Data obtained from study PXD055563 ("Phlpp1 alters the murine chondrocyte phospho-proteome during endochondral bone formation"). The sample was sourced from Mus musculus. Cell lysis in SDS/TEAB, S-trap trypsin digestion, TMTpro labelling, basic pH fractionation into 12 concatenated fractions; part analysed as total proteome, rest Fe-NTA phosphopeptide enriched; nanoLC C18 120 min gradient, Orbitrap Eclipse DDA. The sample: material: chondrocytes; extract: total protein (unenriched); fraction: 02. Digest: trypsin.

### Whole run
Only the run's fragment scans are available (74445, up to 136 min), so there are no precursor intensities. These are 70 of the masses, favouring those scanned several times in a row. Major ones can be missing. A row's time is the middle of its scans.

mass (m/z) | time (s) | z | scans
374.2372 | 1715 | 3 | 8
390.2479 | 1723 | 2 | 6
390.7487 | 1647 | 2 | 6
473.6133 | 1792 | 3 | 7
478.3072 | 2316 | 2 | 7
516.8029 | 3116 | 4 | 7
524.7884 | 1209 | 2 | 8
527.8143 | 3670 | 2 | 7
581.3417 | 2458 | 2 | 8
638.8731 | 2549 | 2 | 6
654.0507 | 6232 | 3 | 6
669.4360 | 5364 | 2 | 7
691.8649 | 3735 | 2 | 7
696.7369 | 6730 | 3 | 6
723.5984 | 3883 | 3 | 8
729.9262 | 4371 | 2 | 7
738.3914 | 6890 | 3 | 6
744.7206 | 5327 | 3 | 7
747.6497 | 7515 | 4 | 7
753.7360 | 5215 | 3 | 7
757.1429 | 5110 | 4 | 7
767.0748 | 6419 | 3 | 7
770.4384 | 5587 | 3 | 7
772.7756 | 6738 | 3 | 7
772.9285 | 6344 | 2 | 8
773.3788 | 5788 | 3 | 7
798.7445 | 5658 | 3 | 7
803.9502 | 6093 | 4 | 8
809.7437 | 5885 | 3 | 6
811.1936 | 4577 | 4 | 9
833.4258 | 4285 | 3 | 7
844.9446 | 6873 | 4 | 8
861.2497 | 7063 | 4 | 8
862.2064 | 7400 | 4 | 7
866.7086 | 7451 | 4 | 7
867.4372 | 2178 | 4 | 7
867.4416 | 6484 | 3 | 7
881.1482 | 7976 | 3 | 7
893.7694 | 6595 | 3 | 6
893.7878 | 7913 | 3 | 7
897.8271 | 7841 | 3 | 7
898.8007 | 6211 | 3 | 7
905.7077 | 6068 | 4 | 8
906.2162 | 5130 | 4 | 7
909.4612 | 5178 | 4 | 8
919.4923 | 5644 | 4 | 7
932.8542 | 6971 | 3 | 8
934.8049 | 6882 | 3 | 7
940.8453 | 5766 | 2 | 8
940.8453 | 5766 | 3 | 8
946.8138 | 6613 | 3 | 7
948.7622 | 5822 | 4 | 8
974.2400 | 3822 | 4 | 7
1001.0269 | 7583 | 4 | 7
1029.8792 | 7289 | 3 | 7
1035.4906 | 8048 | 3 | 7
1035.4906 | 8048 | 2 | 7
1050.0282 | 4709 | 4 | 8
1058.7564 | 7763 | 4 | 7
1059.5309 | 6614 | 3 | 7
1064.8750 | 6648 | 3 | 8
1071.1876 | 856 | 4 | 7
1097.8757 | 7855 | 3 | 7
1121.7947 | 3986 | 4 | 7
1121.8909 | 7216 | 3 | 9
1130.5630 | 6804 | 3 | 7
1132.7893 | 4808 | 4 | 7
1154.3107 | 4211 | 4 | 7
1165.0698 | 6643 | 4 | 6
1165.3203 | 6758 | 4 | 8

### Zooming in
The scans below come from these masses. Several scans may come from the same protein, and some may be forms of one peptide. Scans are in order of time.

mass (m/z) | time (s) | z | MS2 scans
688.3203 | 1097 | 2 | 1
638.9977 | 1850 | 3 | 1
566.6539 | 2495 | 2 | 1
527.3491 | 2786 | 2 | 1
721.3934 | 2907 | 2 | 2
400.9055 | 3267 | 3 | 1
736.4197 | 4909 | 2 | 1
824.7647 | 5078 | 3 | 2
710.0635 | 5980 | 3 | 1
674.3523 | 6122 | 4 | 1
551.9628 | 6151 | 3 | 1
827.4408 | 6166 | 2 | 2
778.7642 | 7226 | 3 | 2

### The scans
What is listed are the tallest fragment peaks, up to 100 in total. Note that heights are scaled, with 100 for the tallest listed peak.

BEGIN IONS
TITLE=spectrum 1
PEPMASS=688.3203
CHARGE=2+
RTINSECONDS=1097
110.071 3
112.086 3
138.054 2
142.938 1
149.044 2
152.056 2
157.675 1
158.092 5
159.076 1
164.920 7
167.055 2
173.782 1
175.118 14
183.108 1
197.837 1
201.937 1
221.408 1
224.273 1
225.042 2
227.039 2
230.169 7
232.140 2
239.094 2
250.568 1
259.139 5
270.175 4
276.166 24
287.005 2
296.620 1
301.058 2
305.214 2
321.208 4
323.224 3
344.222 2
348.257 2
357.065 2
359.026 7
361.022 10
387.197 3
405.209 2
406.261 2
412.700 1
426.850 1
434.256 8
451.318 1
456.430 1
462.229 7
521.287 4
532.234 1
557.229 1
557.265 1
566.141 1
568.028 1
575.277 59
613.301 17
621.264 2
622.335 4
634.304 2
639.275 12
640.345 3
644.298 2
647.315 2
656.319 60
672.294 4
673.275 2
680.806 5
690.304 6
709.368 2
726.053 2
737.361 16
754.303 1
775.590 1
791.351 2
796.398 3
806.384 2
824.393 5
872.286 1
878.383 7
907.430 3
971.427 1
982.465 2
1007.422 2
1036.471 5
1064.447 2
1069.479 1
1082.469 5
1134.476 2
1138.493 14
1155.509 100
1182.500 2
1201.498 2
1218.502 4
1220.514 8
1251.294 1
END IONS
Candidates, best first:
  [TMTpro]-ESTN[Deamidated]SM[Oxidation]ETR: 99%
Source protein: Prefoldin subunit 3 (Vbp1, P61759)
Assigned peaks: [(656.319, "p-CH4SO^2"), (575.277, "y5-CH4SO"), (276.166, "y2"), (737.361, "b4"), (175.118, "y1"), (639.275, "y5"), (434.256, "b1"), (878.383, "y8-CH4SO"), (690.304, "y6-CH4SO"), (1036.471, "b7-CH4SO"), (1082.469, "b7-H2O"), (824.393, "b5"), (259.139, "y2-NH3"), (158.092, "y1-NH3"), (521.287, "b2"), (622.335, "b3"), (112.086, "imm R-NH3"), (907.430, "b6-CH4SO"), (796.398, "a5"), (387.197, "y3-H2O"), (305.214, "whole tag"), (709.368, "a4"), (405.209, "y3"), (791.351, "y7-CH4SO"), (806.384, "b5-H2O"), (621.264, "y5-H2O"), (406.261, "a1"), (754.303, "y6"), (971.427, "b6")]

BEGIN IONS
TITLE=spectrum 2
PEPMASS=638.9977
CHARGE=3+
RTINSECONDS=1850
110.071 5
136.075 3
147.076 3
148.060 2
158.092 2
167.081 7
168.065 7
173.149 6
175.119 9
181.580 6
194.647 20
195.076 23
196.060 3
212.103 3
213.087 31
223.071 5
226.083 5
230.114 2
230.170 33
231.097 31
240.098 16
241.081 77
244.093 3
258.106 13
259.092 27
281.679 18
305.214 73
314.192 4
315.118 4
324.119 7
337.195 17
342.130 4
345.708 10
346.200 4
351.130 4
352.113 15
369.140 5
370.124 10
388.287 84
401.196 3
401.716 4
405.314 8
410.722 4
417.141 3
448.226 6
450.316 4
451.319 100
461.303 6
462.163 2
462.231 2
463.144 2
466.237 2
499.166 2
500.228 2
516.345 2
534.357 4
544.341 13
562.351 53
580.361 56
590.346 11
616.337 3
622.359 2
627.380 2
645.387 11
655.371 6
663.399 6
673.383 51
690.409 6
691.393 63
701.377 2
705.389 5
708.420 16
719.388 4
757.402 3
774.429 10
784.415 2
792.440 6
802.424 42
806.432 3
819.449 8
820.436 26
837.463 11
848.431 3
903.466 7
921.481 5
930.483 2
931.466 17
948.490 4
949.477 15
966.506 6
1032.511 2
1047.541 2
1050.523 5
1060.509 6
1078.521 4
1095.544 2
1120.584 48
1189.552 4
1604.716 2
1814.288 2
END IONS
Candidates, best first:
  EEK[TMTpro]EEEEQEK[TMTpro]: 99%
Source protein: Caldesmon 1 (Cald1, E9QA15)
Assigned peaks: [(451.319, "y1"), (241.081, "b2-H2O"), (305.214, "whole tag"), (691.393, "b3"), (580.361, "y2"), (562.351, "y2-H2O"), (673.383, "b3-H2O"), (802.424, "b4-H2O"), (231.097, "a2"), (259.092, "b2"), (820.436, "b4"), (281.679, "y2-H2O^2"), (337.195, "b3-H2O^2"), (931.466, "b5-H2O"), (708.420, "y3"), (240.098, "int(EQ-H2O)"), (949.477, "b5"), (258.106, "int(EQ)"), (837.463, "y4"), (345.708, "y3-H2O^2"), (819.449, "y4-H2O"), (690.409, "y3-H2O"), (792.440, "a4"), (1060.509, "b6-H2O"), (966.506, "y5"), (663.399, "a3"), (1050.523, "a6"), (921.481, "a5"), (1078.521, "b6"), (346.200, "b3^2"), (948.490, "y5-H2O"), (401.716, "b4-H2O^2"), (410.722, "b4^2"), (1189.552, "b7-H2O"), (1095.544, "y6"), (466.237, "b5-H2O^2"), (230.114, "int(EQ-CO)")]

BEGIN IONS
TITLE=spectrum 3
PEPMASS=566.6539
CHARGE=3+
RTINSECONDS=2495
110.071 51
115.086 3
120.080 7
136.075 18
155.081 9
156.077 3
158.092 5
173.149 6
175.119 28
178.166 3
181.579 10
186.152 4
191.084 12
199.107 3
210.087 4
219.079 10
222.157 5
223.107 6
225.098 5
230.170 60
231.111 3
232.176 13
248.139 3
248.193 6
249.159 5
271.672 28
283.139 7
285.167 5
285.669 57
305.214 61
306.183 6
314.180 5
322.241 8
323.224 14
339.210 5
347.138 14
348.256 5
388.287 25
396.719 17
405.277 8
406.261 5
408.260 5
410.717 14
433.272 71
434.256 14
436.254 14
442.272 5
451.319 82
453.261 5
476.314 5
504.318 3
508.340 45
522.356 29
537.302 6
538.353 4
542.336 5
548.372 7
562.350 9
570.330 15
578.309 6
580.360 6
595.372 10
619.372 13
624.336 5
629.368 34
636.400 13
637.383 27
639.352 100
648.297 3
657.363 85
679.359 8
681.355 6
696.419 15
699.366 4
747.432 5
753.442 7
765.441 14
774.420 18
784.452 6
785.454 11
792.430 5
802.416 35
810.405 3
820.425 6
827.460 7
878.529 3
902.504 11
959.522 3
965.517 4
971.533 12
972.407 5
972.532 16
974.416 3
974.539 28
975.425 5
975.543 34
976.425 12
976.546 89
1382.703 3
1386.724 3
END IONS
Candidates, best first:
  [TMTpro]-QHSYIEQGK[TMTpro]: 99%
Source protein: Transcriptional repressor CTCF (Ctcf, Q61164)
Assigned peaks: [(639.352, "b3-H2O"), (657.363, "b3"), (451.319, "y1"), (433.272, "b1"), (305.214, "whole tag"), (285.669, "b2^2"), (110.071, "imm H"), (508.340, "y2"), (802.416, "b4-H2O"), (629.368, "a3"), (136.075, "imm Y"), (570.330, "b2"), (410.717, "b4^2"), (765.441, "y4"), (619.372, "y3-NH3"), (636.400, "y3"), (405.277, "a1"), (820.425, "b4"), (542.336, "a2"), (624.336, "y8-H2O^2"), (225.098, "int(HS)"), (747.432, "y4-H2O"), (792.430, "a4"), (878.529, "y5")]

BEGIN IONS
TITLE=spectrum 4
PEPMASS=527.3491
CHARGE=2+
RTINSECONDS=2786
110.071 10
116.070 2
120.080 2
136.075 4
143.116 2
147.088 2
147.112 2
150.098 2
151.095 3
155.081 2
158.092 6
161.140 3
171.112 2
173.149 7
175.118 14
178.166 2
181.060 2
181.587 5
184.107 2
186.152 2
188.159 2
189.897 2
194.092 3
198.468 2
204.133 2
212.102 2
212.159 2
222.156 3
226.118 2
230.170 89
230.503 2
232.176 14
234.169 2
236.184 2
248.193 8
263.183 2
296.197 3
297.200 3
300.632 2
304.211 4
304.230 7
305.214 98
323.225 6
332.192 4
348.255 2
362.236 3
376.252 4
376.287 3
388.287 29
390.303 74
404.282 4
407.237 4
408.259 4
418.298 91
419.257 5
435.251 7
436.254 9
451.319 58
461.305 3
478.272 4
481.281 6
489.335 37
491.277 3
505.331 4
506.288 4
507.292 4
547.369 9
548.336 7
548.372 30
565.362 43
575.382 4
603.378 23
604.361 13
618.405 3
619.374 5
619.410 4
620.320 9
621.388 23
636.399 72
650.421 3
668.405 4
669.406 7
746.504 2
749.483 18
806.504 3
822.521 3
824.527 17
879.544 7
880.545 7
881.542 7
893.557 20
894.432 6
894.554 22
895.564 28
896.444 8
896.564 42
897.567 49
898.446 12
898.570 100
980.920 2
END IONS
Candidates, best first: unidentified

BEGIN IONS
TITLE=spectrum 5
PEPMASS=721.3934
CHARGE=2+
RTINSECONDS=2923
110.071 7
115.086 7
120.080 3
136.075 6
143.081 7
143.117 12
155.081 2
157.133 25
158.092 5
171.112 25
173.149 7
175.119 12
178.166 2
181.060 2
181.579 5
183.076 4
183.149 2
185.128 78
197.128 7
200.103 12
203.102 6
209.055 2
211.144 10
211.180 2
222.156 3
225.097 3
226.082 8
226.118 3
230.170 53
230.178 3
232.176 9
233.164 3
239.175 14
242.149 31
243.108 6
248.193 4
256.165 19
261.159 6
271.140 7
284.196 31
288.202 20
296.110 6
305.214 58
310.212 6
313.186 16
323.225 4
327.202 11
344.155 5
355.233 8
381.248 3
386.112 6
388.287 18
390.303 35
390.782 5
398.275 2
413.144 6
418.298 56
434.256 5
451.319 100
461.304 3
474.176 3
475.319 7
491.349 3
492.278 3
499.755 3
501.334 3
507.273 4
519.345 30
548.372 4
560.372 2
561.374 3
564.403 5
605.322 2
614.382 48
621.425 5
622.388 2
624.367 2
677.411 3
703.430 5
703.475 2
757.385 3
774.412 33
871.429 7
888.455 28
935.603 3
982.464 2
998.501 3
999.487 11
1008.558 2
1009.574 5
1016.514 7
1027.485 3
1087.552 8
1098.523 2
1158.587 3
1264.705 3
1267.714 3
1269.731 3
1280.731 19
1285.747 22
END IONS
Candidates, best first:
  IAVAAQNC[Carbamidomethyl]YK[TMTpro]: 99%
Source protein: Triosephosphate isomerase (Tpi1, P17751)
Assigned peaks: [(451.319, "y1"), (185.128, "b2"), (305.214, "whole tag"), (614.382, "y2"), (774.412, "y3"), (242.149, "int(AVA)"), (284.196, "b3"), (888.455, "y4"), (157.133, "a2"), (313.186, "int(AVAA)"), (999.487, "y5-NH3"), (355.233, "b4"), (1087.552, "y6"), (271.140, "int(AAQ)"), (1016.514, "y5"), (871.429, "y4-NH3"), (136.075, "imm Y"), (757.385, "y3-NH3"), (474.176, "int(AQNC[Carbamidomethyl])"), (1158.587, "y7")]

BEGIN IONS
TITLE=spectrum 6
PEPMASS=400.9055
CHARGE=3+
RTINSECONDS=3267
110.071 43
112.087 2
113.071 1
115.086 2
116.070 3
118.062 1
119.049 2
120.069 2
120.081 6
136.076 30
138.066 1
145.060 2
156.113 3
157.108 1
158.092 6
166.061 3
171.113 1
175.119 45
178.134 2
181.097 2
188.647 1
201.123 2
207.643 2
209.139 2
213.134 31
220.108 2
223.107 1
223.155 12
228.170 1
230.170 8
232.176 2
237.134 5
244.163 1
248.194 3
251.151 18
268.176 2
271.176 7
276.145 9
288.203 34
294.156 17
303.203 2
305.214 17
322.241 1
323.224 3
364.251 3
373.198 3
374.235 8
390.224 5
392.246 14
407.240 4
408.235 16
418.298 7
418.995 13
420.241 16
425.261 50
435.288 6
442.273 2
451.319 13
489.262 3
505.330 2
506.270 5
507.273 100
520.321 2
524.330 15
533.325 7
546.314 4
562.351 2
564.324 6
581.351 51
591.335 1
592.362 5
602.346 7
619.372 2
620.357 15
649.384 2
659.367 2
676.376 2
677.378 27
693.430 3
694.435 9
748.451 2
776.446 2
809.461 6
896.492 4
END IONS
Candidates, best first:
  [TMTpro]-SDLGVHLR: 99%
Source protein: Transcriptional repressor CTCF (Ctcf, Q61164)
Assigned peaks: [(507.273, "b2"), (581.351, "y5"), (425.261, "y3"), (175.119, "y1"), (110.071, "imm H"), (288.203, "y2"), (213.134, "y3^2"), (677.378, "b4"), (251.151, "int(HL)"), (294.156, "int(GVH)"), (305.214, "whole tag"), (408.235, "y3-NH3"), (524.330, "y4"), (620.357, "b3"), (392.246, "b1"), (223.155, "int(HL-CO)"), (694.435, "y6"), (602.346, "b3-H2O"), (271.176, "y2-NH3"), (564.324, "y5-NH3"), (158.092, "y1-NH3"), (809.461, "y7"), (237.134, "int(VH)"), (592.362, "a3"), (407.240, "int(LGVH)"), (489.262, "b2-H2O"), (364.251, "a1"), (748.451, "a5"), (659.367, "b4-H2O"), (776.446, "b5"), (649.384, "a4"), (209.139, "int(VH-CO)"), (112.087, "imm R-NH3"), (171.113, "int(LG)"), (157.108, "y1-H2O")]

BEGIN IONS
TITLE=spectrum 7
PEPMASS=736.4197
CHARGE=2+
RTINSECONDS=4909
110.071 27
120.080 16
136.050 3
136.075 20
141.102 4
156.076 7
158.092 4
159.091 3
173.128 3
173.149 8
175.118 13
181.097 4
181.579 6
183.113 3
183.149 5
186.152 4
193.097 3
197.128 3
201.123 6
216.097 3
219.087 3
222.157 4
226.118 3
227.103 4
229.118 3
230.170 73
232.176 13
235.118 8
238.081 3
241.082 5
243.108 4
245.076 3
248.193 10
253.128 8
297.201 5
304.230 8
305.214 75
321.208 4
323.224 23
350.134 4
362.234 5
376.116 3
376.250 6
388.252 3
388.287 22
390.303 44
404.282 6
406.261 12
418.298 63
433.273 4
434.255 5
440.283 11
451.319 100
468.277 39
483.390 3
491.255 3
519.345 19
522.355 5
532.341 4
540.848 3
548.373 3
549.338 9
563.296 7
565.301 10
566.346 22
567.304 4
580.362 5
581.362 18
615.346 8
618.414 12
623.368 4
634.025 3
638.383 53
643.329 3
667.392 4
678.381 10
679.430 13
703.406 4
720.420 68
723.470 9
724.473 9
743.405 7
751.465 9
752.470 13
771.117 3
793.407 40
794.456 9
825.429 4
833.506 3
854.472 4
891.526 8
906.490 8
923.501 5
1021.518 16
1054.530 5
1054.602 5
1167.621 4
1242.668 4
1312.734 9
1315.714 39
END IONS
Candidates, best first:
  [TMTpro]-LMEDIDK[TMTpro]: 99%
Source protein: Procollagen galactosyltransferase 2 (Colgalt2, Q6NVG7)
Assigned peaks: [(451.319, "y1"), (305.214, "whole tag"), (418.298, "b1"), (390.303, "a1"), (793.407, "b4"), (566.346, "y2"), (1021.518, "b6"), (679.430, "y3"), (678.381, "b3"), (549.338, "b2"), (794.456, "y4"), (906.490, "b5"), (1054.530, "y6"), (923.501, "y5"), (376.116, "int(MED)")]

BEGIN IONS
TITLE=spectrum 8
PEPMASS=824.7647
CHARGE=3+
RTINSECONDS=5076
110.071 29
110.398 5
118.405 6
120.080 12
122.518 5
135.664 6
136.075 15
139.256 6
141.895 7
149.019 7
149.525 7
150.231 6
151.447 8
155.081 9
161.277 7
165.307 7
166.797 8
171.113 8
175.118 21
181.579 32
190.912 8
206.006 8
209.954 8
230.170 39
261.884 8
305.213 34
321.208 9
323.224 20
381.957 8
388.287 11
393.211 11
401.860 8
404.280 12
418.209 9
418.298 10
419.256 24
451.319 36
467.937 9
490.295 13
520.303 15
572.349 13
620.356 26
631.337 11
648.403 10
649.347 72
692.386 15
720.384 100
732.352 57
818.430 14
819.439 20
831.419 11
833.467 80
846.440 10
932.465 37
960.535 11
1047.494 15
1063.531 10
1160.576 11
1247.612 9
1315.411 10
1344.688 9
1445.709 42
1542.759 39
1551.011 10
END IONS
Candidates, best first:
  [TMTpro]-NTEALPPPTSLDTVP[Oxidation]SRDEL: 70%
  something unlisted: 30%
Source protein: Procollagen galactosyltransferase 2 (Colgalt2, Q6NVG7), if the peptide is right
Assigned peaks: [(720.384, "b4"), (833.467, "b5"), (649.347, "b3"), (732.352, "y6"), (1445.709, "y13"), (1542.759, "y14"), (932.465, "y8"), (305.213, "whole tag"), (419.256, "b1"), (520.303, "b2"), (1047.494, "y9"), (692.386, "a4"), (1160.576, "y10"), (831.419, "y7"), (631.337, "b3-H2O"), (393.211, "int(PPPT)"), (1247.612, "y11")]

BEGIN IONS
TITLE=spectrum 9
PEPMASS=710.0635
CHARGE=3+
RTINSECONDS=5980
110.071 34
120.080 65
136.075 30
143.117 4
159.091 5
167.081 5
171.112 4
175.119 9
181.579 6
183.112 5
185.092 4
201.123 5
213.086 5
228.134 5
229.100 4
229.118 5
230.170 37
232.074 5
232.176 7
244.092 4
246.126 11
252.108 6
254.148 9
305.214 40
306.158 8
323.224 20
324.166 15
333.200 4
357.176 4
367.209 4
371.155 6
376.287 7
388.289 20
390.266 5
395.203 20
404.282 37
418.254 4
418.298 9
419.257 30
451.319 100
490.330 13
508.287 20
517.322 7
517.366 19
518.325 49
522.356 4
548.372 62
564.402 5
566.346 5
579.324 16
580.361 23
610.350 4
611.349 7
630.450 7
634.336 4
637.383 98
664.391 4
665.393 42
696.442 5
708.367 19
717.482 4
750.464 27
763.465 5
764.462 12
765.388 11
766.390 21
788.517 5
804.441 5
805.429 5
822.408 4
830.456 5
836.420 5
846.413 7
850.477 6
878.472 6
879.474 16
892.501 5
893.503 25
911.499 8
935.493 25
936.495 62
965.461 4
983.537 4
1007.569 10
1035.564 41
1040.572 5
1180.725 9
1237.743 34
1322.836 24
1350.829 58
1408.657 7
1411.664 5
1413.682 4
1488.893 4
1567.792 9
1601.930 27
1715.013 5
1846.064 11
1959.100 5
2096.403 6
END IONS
Candidates, best first:
  VSHALAEGLGVIAC[Carbamidomethyl]IGEK[TMTpro]: 99%
Source protein: Triosephosphate isomerase (Tpi1, P17751)
Assigned peaks: [(451.319, "y1"), (637.383, "y3"), (305.214, "whole tag"), (110.071, "imm H"), (750.464, "y4"), (935.493, "b10"), (580.361, "y2"), (508.287, "b5"), (395.203, "b4"), (708.367, "b7"), (579.324, "b6"), (324.166, "b3"), (765.388, "b8"), (306.158, "b3-H2O"), (850.477, "a9"), (878.472, "b9"), (228.134, "int(GLG)"), (367.209, "a4"), (357.176, "int(EGLG)")]

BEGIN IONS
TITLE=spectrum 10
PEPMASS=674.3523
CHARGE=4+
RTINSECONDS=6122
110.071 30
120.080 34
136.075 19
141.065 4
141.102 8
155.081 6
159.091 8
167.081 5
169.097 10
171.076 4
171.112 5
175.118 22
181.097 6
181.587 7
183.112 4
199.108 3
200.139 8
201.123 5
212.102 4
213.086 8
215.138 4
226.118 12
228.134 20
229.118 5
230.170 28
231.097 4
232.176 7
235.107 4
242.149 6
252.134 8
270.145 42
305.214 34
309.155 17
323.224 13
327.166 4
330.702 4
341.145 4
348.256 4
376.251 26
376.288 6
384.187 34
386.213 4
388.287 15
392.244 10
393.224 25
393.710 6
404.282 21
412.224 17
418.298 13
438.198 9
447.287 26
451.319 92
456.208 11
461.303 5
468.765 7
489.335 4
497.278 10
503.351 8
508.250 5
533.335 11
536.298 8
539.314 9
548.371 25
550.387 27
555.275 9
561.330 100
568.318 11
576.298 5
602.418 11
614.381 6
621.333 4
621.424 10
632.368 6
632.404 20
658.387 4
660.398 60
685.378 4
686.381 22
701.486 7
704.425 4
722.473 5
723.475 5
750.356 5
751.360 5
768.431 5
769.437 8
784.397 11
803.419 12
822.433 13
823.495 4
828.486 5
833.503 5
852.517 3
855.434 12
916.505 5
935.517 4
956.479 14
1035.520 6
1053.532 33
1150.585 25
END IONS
Candidates, best first:
  [TMTpro]-AANVPAGTEVVC[Carbamidomethyl]APPTAYIDFAR: 99%
Source protein: Triosephosphate isomerase (Tpi1, P17751)
Assigned peaks: [(561.330, "b3"), (660.398, "b4"), (270.145, "int(PTA)"), (305.214, "whole tag"), (120.080, "imm F"), (384.187, "y6-NH3^2"), (1053.532, "y9"), (376.251, "b1"), (447.287, "b2"), (393.224, "y3"), (1150.585, "y10"), (175.118, "y1"), (632.404, "a4"), (136.075, "imm Y"), (956.479, "y8"), (855.434, "y7"), (226.118, "int(PAG)"), (533.335, "a3"), (784.397, "y6"), (456.208, "int(PAGTE)"), (555.275, "int(PAGTEV)"), (252.134, "int(PTA-H2O)"), (1035.520, "y9-H2O"), (828.486, "b6"), (508.250, "y4"), (621.333, "y5"), (348.256, "a1"), (327.166, "int(PAGT)")]

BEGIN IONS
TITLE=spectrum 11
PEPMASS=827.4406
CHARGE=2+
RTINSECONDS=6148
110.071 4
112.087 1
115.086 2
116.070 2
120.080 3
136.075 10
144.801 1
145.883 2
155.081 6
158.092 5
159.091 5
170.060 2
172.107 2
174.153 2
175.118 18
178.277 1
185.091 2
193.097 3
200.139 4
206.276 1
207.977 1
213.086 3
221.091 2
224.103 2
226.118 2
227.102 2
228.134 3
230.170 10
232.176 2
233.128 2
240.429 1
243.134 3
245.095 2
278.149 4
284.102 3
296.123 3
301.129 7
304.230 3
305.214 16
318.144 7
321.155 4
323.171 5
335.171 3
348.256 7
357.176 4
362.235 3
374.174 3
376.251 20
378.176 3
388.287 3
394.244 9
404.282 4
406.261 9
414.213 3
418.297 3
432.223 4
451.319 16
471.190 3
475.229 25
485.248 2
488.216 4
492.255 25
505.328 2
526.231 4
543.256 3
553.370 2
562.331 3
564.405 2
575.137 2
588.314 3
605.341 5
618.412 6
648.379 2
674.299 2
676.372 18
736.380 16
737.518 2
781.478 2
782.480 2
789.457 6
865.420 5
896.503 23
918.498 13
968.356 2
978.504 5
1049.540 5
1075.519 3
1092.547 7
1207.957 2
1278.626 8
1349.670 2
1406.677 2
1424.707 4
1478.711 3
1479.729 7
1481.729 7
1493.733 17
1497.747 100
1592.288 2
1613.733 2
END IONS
Candidates, best first:
  [TMTpro]-AWNIEMLPGYR: 99%
Source protein: Procollagen galactosyltransferase 2 (Colgalt2, Q6NVG7)
Assigned peaks: [(492.255, "y4"), (475.229, "y4-NH3"), (376.251, "b1"), (175.118, "y1"), (676.372, "b3"), (305.214, "whole tag"), (736.380, "y6"), (918.498, "b5"), (136.075, "imm Y"), (1278.626, "y10"), (348.256, "a1"), (318.144, "int(PGY)"), (1092.547, "y9"), (789.457, "b4"), (978.504, "y8"), (1049.540, "b6"), (605.341, "y5"), (159.091, "imm W"), (158.092, "y1-NH3"), (865.420, "y7"), (488.216, "int(NIEM)"), (321.155, "y2-NH3"), (357.176, "int(NIE)"), (378.176, "y3-NH3"), (562.331, "b2"), (1075.519, "y9-NH3"), (374.174, "int(IEM)"), (414.213, "int(WNI)"), (543.256, "int(WNIE)"), (588.314, "y5-NH3"), (648.379, "a3"), (112.087, "imm R-NH3")]

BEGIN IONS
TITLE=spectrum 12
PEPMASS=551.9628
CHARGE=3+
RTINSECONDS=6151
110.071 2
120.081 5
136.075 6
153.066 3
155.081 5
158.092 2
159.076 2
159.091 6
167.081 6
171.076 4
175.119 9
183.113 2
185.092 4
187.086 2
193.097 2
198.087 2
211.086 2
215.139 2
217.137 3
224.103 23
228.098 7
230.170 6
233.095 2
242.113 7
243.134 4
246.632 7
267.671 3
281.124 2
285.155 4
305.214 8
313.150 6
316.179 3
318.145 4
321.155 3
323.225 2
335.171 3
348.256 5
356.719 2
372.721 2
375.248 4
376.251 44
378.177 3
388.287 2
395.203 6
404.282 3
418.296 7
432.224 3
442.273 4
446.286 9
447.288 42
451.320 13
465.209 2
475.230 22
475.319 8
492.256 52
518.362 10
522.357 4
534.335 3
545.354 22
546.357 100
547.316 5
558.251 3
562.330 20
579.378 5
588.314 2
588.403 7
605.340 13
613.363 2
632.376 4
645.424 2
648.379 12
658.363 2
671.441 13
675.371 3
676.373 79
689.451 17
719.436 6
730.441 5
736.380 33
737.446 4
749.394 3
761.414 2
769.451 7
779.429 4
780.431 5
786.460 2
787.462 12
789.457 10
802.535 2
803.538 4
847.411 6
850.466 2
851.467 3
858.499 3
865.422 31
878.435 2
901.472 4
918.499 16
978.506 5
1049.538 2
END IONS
The same neutral mass as scan 11, at another charge and at about the same time. Recurring here: scan 11's b5, b6, y1, y4, y5, y6, y7 and y8.
Candidates, best first:
  [TMTpro]-AWNIEMLPGYR: 99%
Source protein: Procollagen galactosyltransferase 2 (Colgalt2, Q6NVG7)
Assigned peaks: [(676.373, "b3"), (492.256, "y4"), (376.251, "b1"), (736.380, "y6"), (865.422, "y7"), (475.230, "y4-NH3"), (562.330, "b2"), (918.499, "b5"), (605.340, "y5"), (648.379, "a3"), (789.457, "b4"), (175.119, "y1"), (305.214, "whole tag"), (246.632, "y4^2"), (159.091, "imm W"), (847.411, "y7-H2O"), (395.203, "y3"), (136.075, "imm Y"), (348.256, "a1"), (978.506, "y8"), (155.081, "int(PG)"), (318.145, "int(PGY)"), (901.472, "b5-NH3"), (243.134, "int(IE)"), (534.335, "a2"), (378.177, "y3-NH3"), (321.155, "y2-NH3"), (158.092, "y1-NH3"), (658.363, "b3-H2O"), (1049.538, "b6"), (588.314, "y5-NH3"), (215.139, "int(IE-CO)")]

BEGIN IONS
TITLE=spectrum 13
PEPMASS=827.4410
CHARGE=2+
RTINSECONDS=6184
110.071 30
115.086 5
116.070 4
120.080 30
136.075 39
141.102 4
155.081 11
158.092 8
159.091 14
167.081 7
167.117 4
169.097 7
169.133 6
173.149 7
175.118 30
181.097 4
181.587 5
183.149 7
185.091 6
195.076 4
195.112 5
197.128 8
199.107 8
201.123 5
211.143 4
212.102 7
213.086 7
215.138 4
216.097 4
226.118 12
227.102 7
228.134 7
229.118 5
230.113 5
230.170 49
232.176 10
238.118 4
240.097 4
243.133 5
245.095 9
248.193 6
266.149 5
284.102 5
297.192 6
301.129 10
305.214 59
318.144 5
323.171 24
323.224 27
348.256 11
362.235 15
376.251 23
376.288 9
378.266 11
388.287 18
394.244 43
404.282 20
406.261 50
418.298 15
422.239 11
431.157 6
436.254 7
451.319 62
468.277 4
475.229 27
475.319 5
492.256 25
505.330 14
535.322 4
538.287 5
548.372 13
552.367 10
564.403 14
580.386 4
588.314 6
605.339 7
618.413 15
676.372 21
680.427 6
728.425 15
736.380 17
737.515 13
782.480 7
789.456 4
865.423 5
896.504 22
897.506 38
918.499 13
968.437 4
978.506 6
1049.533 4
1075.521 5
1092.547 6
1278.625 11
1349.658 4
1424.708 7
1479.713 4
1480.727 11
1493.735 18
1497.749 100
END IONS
The same precursor as scan 11. The peaks in common include scan 11's y1, y4, y5, y6, y7, y8, y9 and y10.
Candidates, best first:
  [TMTpro]-AWNIEMLPGYR: 99%
Source protein: Procollagen galactosyltransferase 2 (Colgalt2, Q6NVG7)
Assigned peaks: [(305.214, "whole tag"), (136.075, "imm Y"), (175.118, "y1"), (475.229, "y4-NH3"), (492.256, "y4"), (376.251, "b1"), (676.372, "b3"), (736.380, "y6"), (159.091, "imm W"), (918.499, "b5"), (348.256, "a1"), (1278.625, "y10"), (158.092, "y1-NH3"), (605.339, "y5"), (978.506, "y8"), (1092.547, "y9"), (588.314, "y5-NH3"), (318.144, "int(PGY)"), (1075.521, "y9-NH3"), (865.423, "y7"), (789.456, "b4"), (1049.533, "b6")]

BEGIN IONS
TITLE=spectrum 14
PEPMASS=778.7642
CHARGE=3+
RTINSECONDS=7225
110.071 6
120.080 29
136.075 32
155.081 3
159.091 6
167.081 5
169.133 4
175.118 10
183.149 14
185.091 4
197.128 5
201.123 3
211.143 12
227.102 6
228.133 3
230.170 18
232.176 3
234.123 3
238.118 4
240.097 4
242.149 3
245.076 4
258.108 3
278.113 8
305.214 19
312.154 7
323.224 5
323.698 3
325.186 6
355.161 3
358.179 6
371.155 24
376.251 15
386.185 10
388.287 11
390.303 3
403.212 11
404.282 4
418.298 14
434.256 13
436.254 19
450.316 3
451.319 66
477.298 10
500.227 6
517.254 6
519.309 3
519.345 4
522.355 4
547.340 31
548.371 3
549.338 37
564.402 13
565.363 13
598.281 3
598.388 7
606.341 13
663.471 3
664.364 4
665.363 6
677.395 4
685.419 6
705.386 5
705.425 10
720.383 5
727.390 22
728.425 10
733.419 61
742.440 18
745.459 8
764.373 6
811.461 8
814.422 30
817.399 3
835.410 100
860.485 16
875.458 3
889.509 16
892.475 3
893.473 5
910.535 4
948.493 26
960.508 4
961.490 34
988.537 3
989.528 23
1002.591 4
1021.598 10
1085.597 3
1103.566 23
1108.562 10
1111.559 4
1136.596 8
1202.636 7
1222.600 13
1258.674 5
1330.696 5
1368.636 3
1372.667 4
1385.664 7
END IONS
Candidates, best first:
  [TMTpro]-MLPVDEFLPIM[Oxidation]YNK[TMTpro]: 99%
Source protein: Procollagen galactosyltransferase 2 (Colgalt2, Q6NVG7)
Assigned peaks: [(451.319, "y1"), (549.338, "b2"), (136.075, "imm Y"), (120.080, "imm F"), (989.528, "b6"), (305.214, "whole tag"), (436.254, "b1"), (860.485, "b5"), (565.363, "y2"), (1021.598, "y6-CH4SO"), (728.425, "y3"), (811.461, "y4-CH4SO"), (1136.596, "b7"), (745.459, "b4"), (312.154, "int(PVD)"), (358.179, "int(PIM[Oxidation])"), (893.473, "y12^2"), (875.458, "y4"), (1085.597, "y6"), (988.537, "y5")]
Probable co-eluting peptide: [TMTpro]-ATENDIYNFFSPLNPMR, 3+, precursor 778.39. Ions: y1 175.118, y3 403.212, b2 477.298, y4 517.254, b3 606.341, b4 720.383, y6 727.390, y7 814.422, b5 835.410, b6 948.493, y8 961.490, y9 1108.562, b7 1111.559, y10 1222.600, b9 1372.667, y11 1385.664

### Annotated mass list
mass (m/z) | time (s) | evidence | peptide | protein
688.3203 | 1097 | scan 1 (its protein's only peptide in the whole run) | [TMTpro]-ESTN[Deamidated]SM[Oxidation]ETR | Vbp1 (rests on one peptide)
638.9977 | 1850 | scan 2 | EEK[TMTpro]EEEEQEK[TMTpro] | Cald1
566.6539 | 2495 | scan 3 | [TMTpro]-QHSYIEQGK[TMTpro] | Ctcf
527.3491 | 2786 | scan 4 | unknown | -
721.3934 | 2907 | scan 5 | IAVAAQNC[Carbamidomethyl]YK[TMTpro] | Tpi1
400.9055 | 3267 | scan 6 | [TMTpro]-SDLGVHLR | Ctcf
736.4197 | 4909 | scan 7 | [TMTpro]-LMEDIDK[TMTpro] | Colgalt2
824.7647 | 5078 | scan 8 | [TMTpro]-NTEALPPPTSLDTVP[Oxidation]SRDEL (uncertain) | Colgalt2, if the peptide is right
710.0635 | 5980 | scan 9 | VSHALAEGLGVIAC[Carbamidomethyl]IGEK[TMTpro] | Tpi1
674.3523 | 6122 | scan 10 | [TMTpro]-AANVPAGTEVVC[Carbamidomethyl]APPTAYIDFAR | Tpi1
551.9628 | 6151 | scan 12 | [TMTpro]-AWNIEMLPGYR | Colgalt2
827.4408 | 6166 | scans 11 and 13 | [TMTpro]-AWNIEMLPGYR | Colgalt2
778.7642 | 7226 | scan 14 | [TMTpro]-MLPVDEFLPIM[Oxidation]YNK[TMTpro] | Colgalt2

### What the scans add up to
- Scans 3 and 6: 2 peptides of Transcriptional repressor CTCF (Ctcf, Q61164). These scans cover residues 450-457 and 459-467 of its 736 residues.
- Scans 5, 9 and 10: 3 peptides of Triosephosphate isomerase (Tpi1, P17751). These scans cover residues 31-53, 60-69 and 114-131 of its 249 residues.
- Scans 7, 11, 12, 13 and 14: 3 peptides of Procollagen galactosyltransferase 2 (Colgalt2, Q6NVG7). These scans cover residues 387-397, 451-457 and 518-531 of its 625 residues. Scan 8 may belong here too.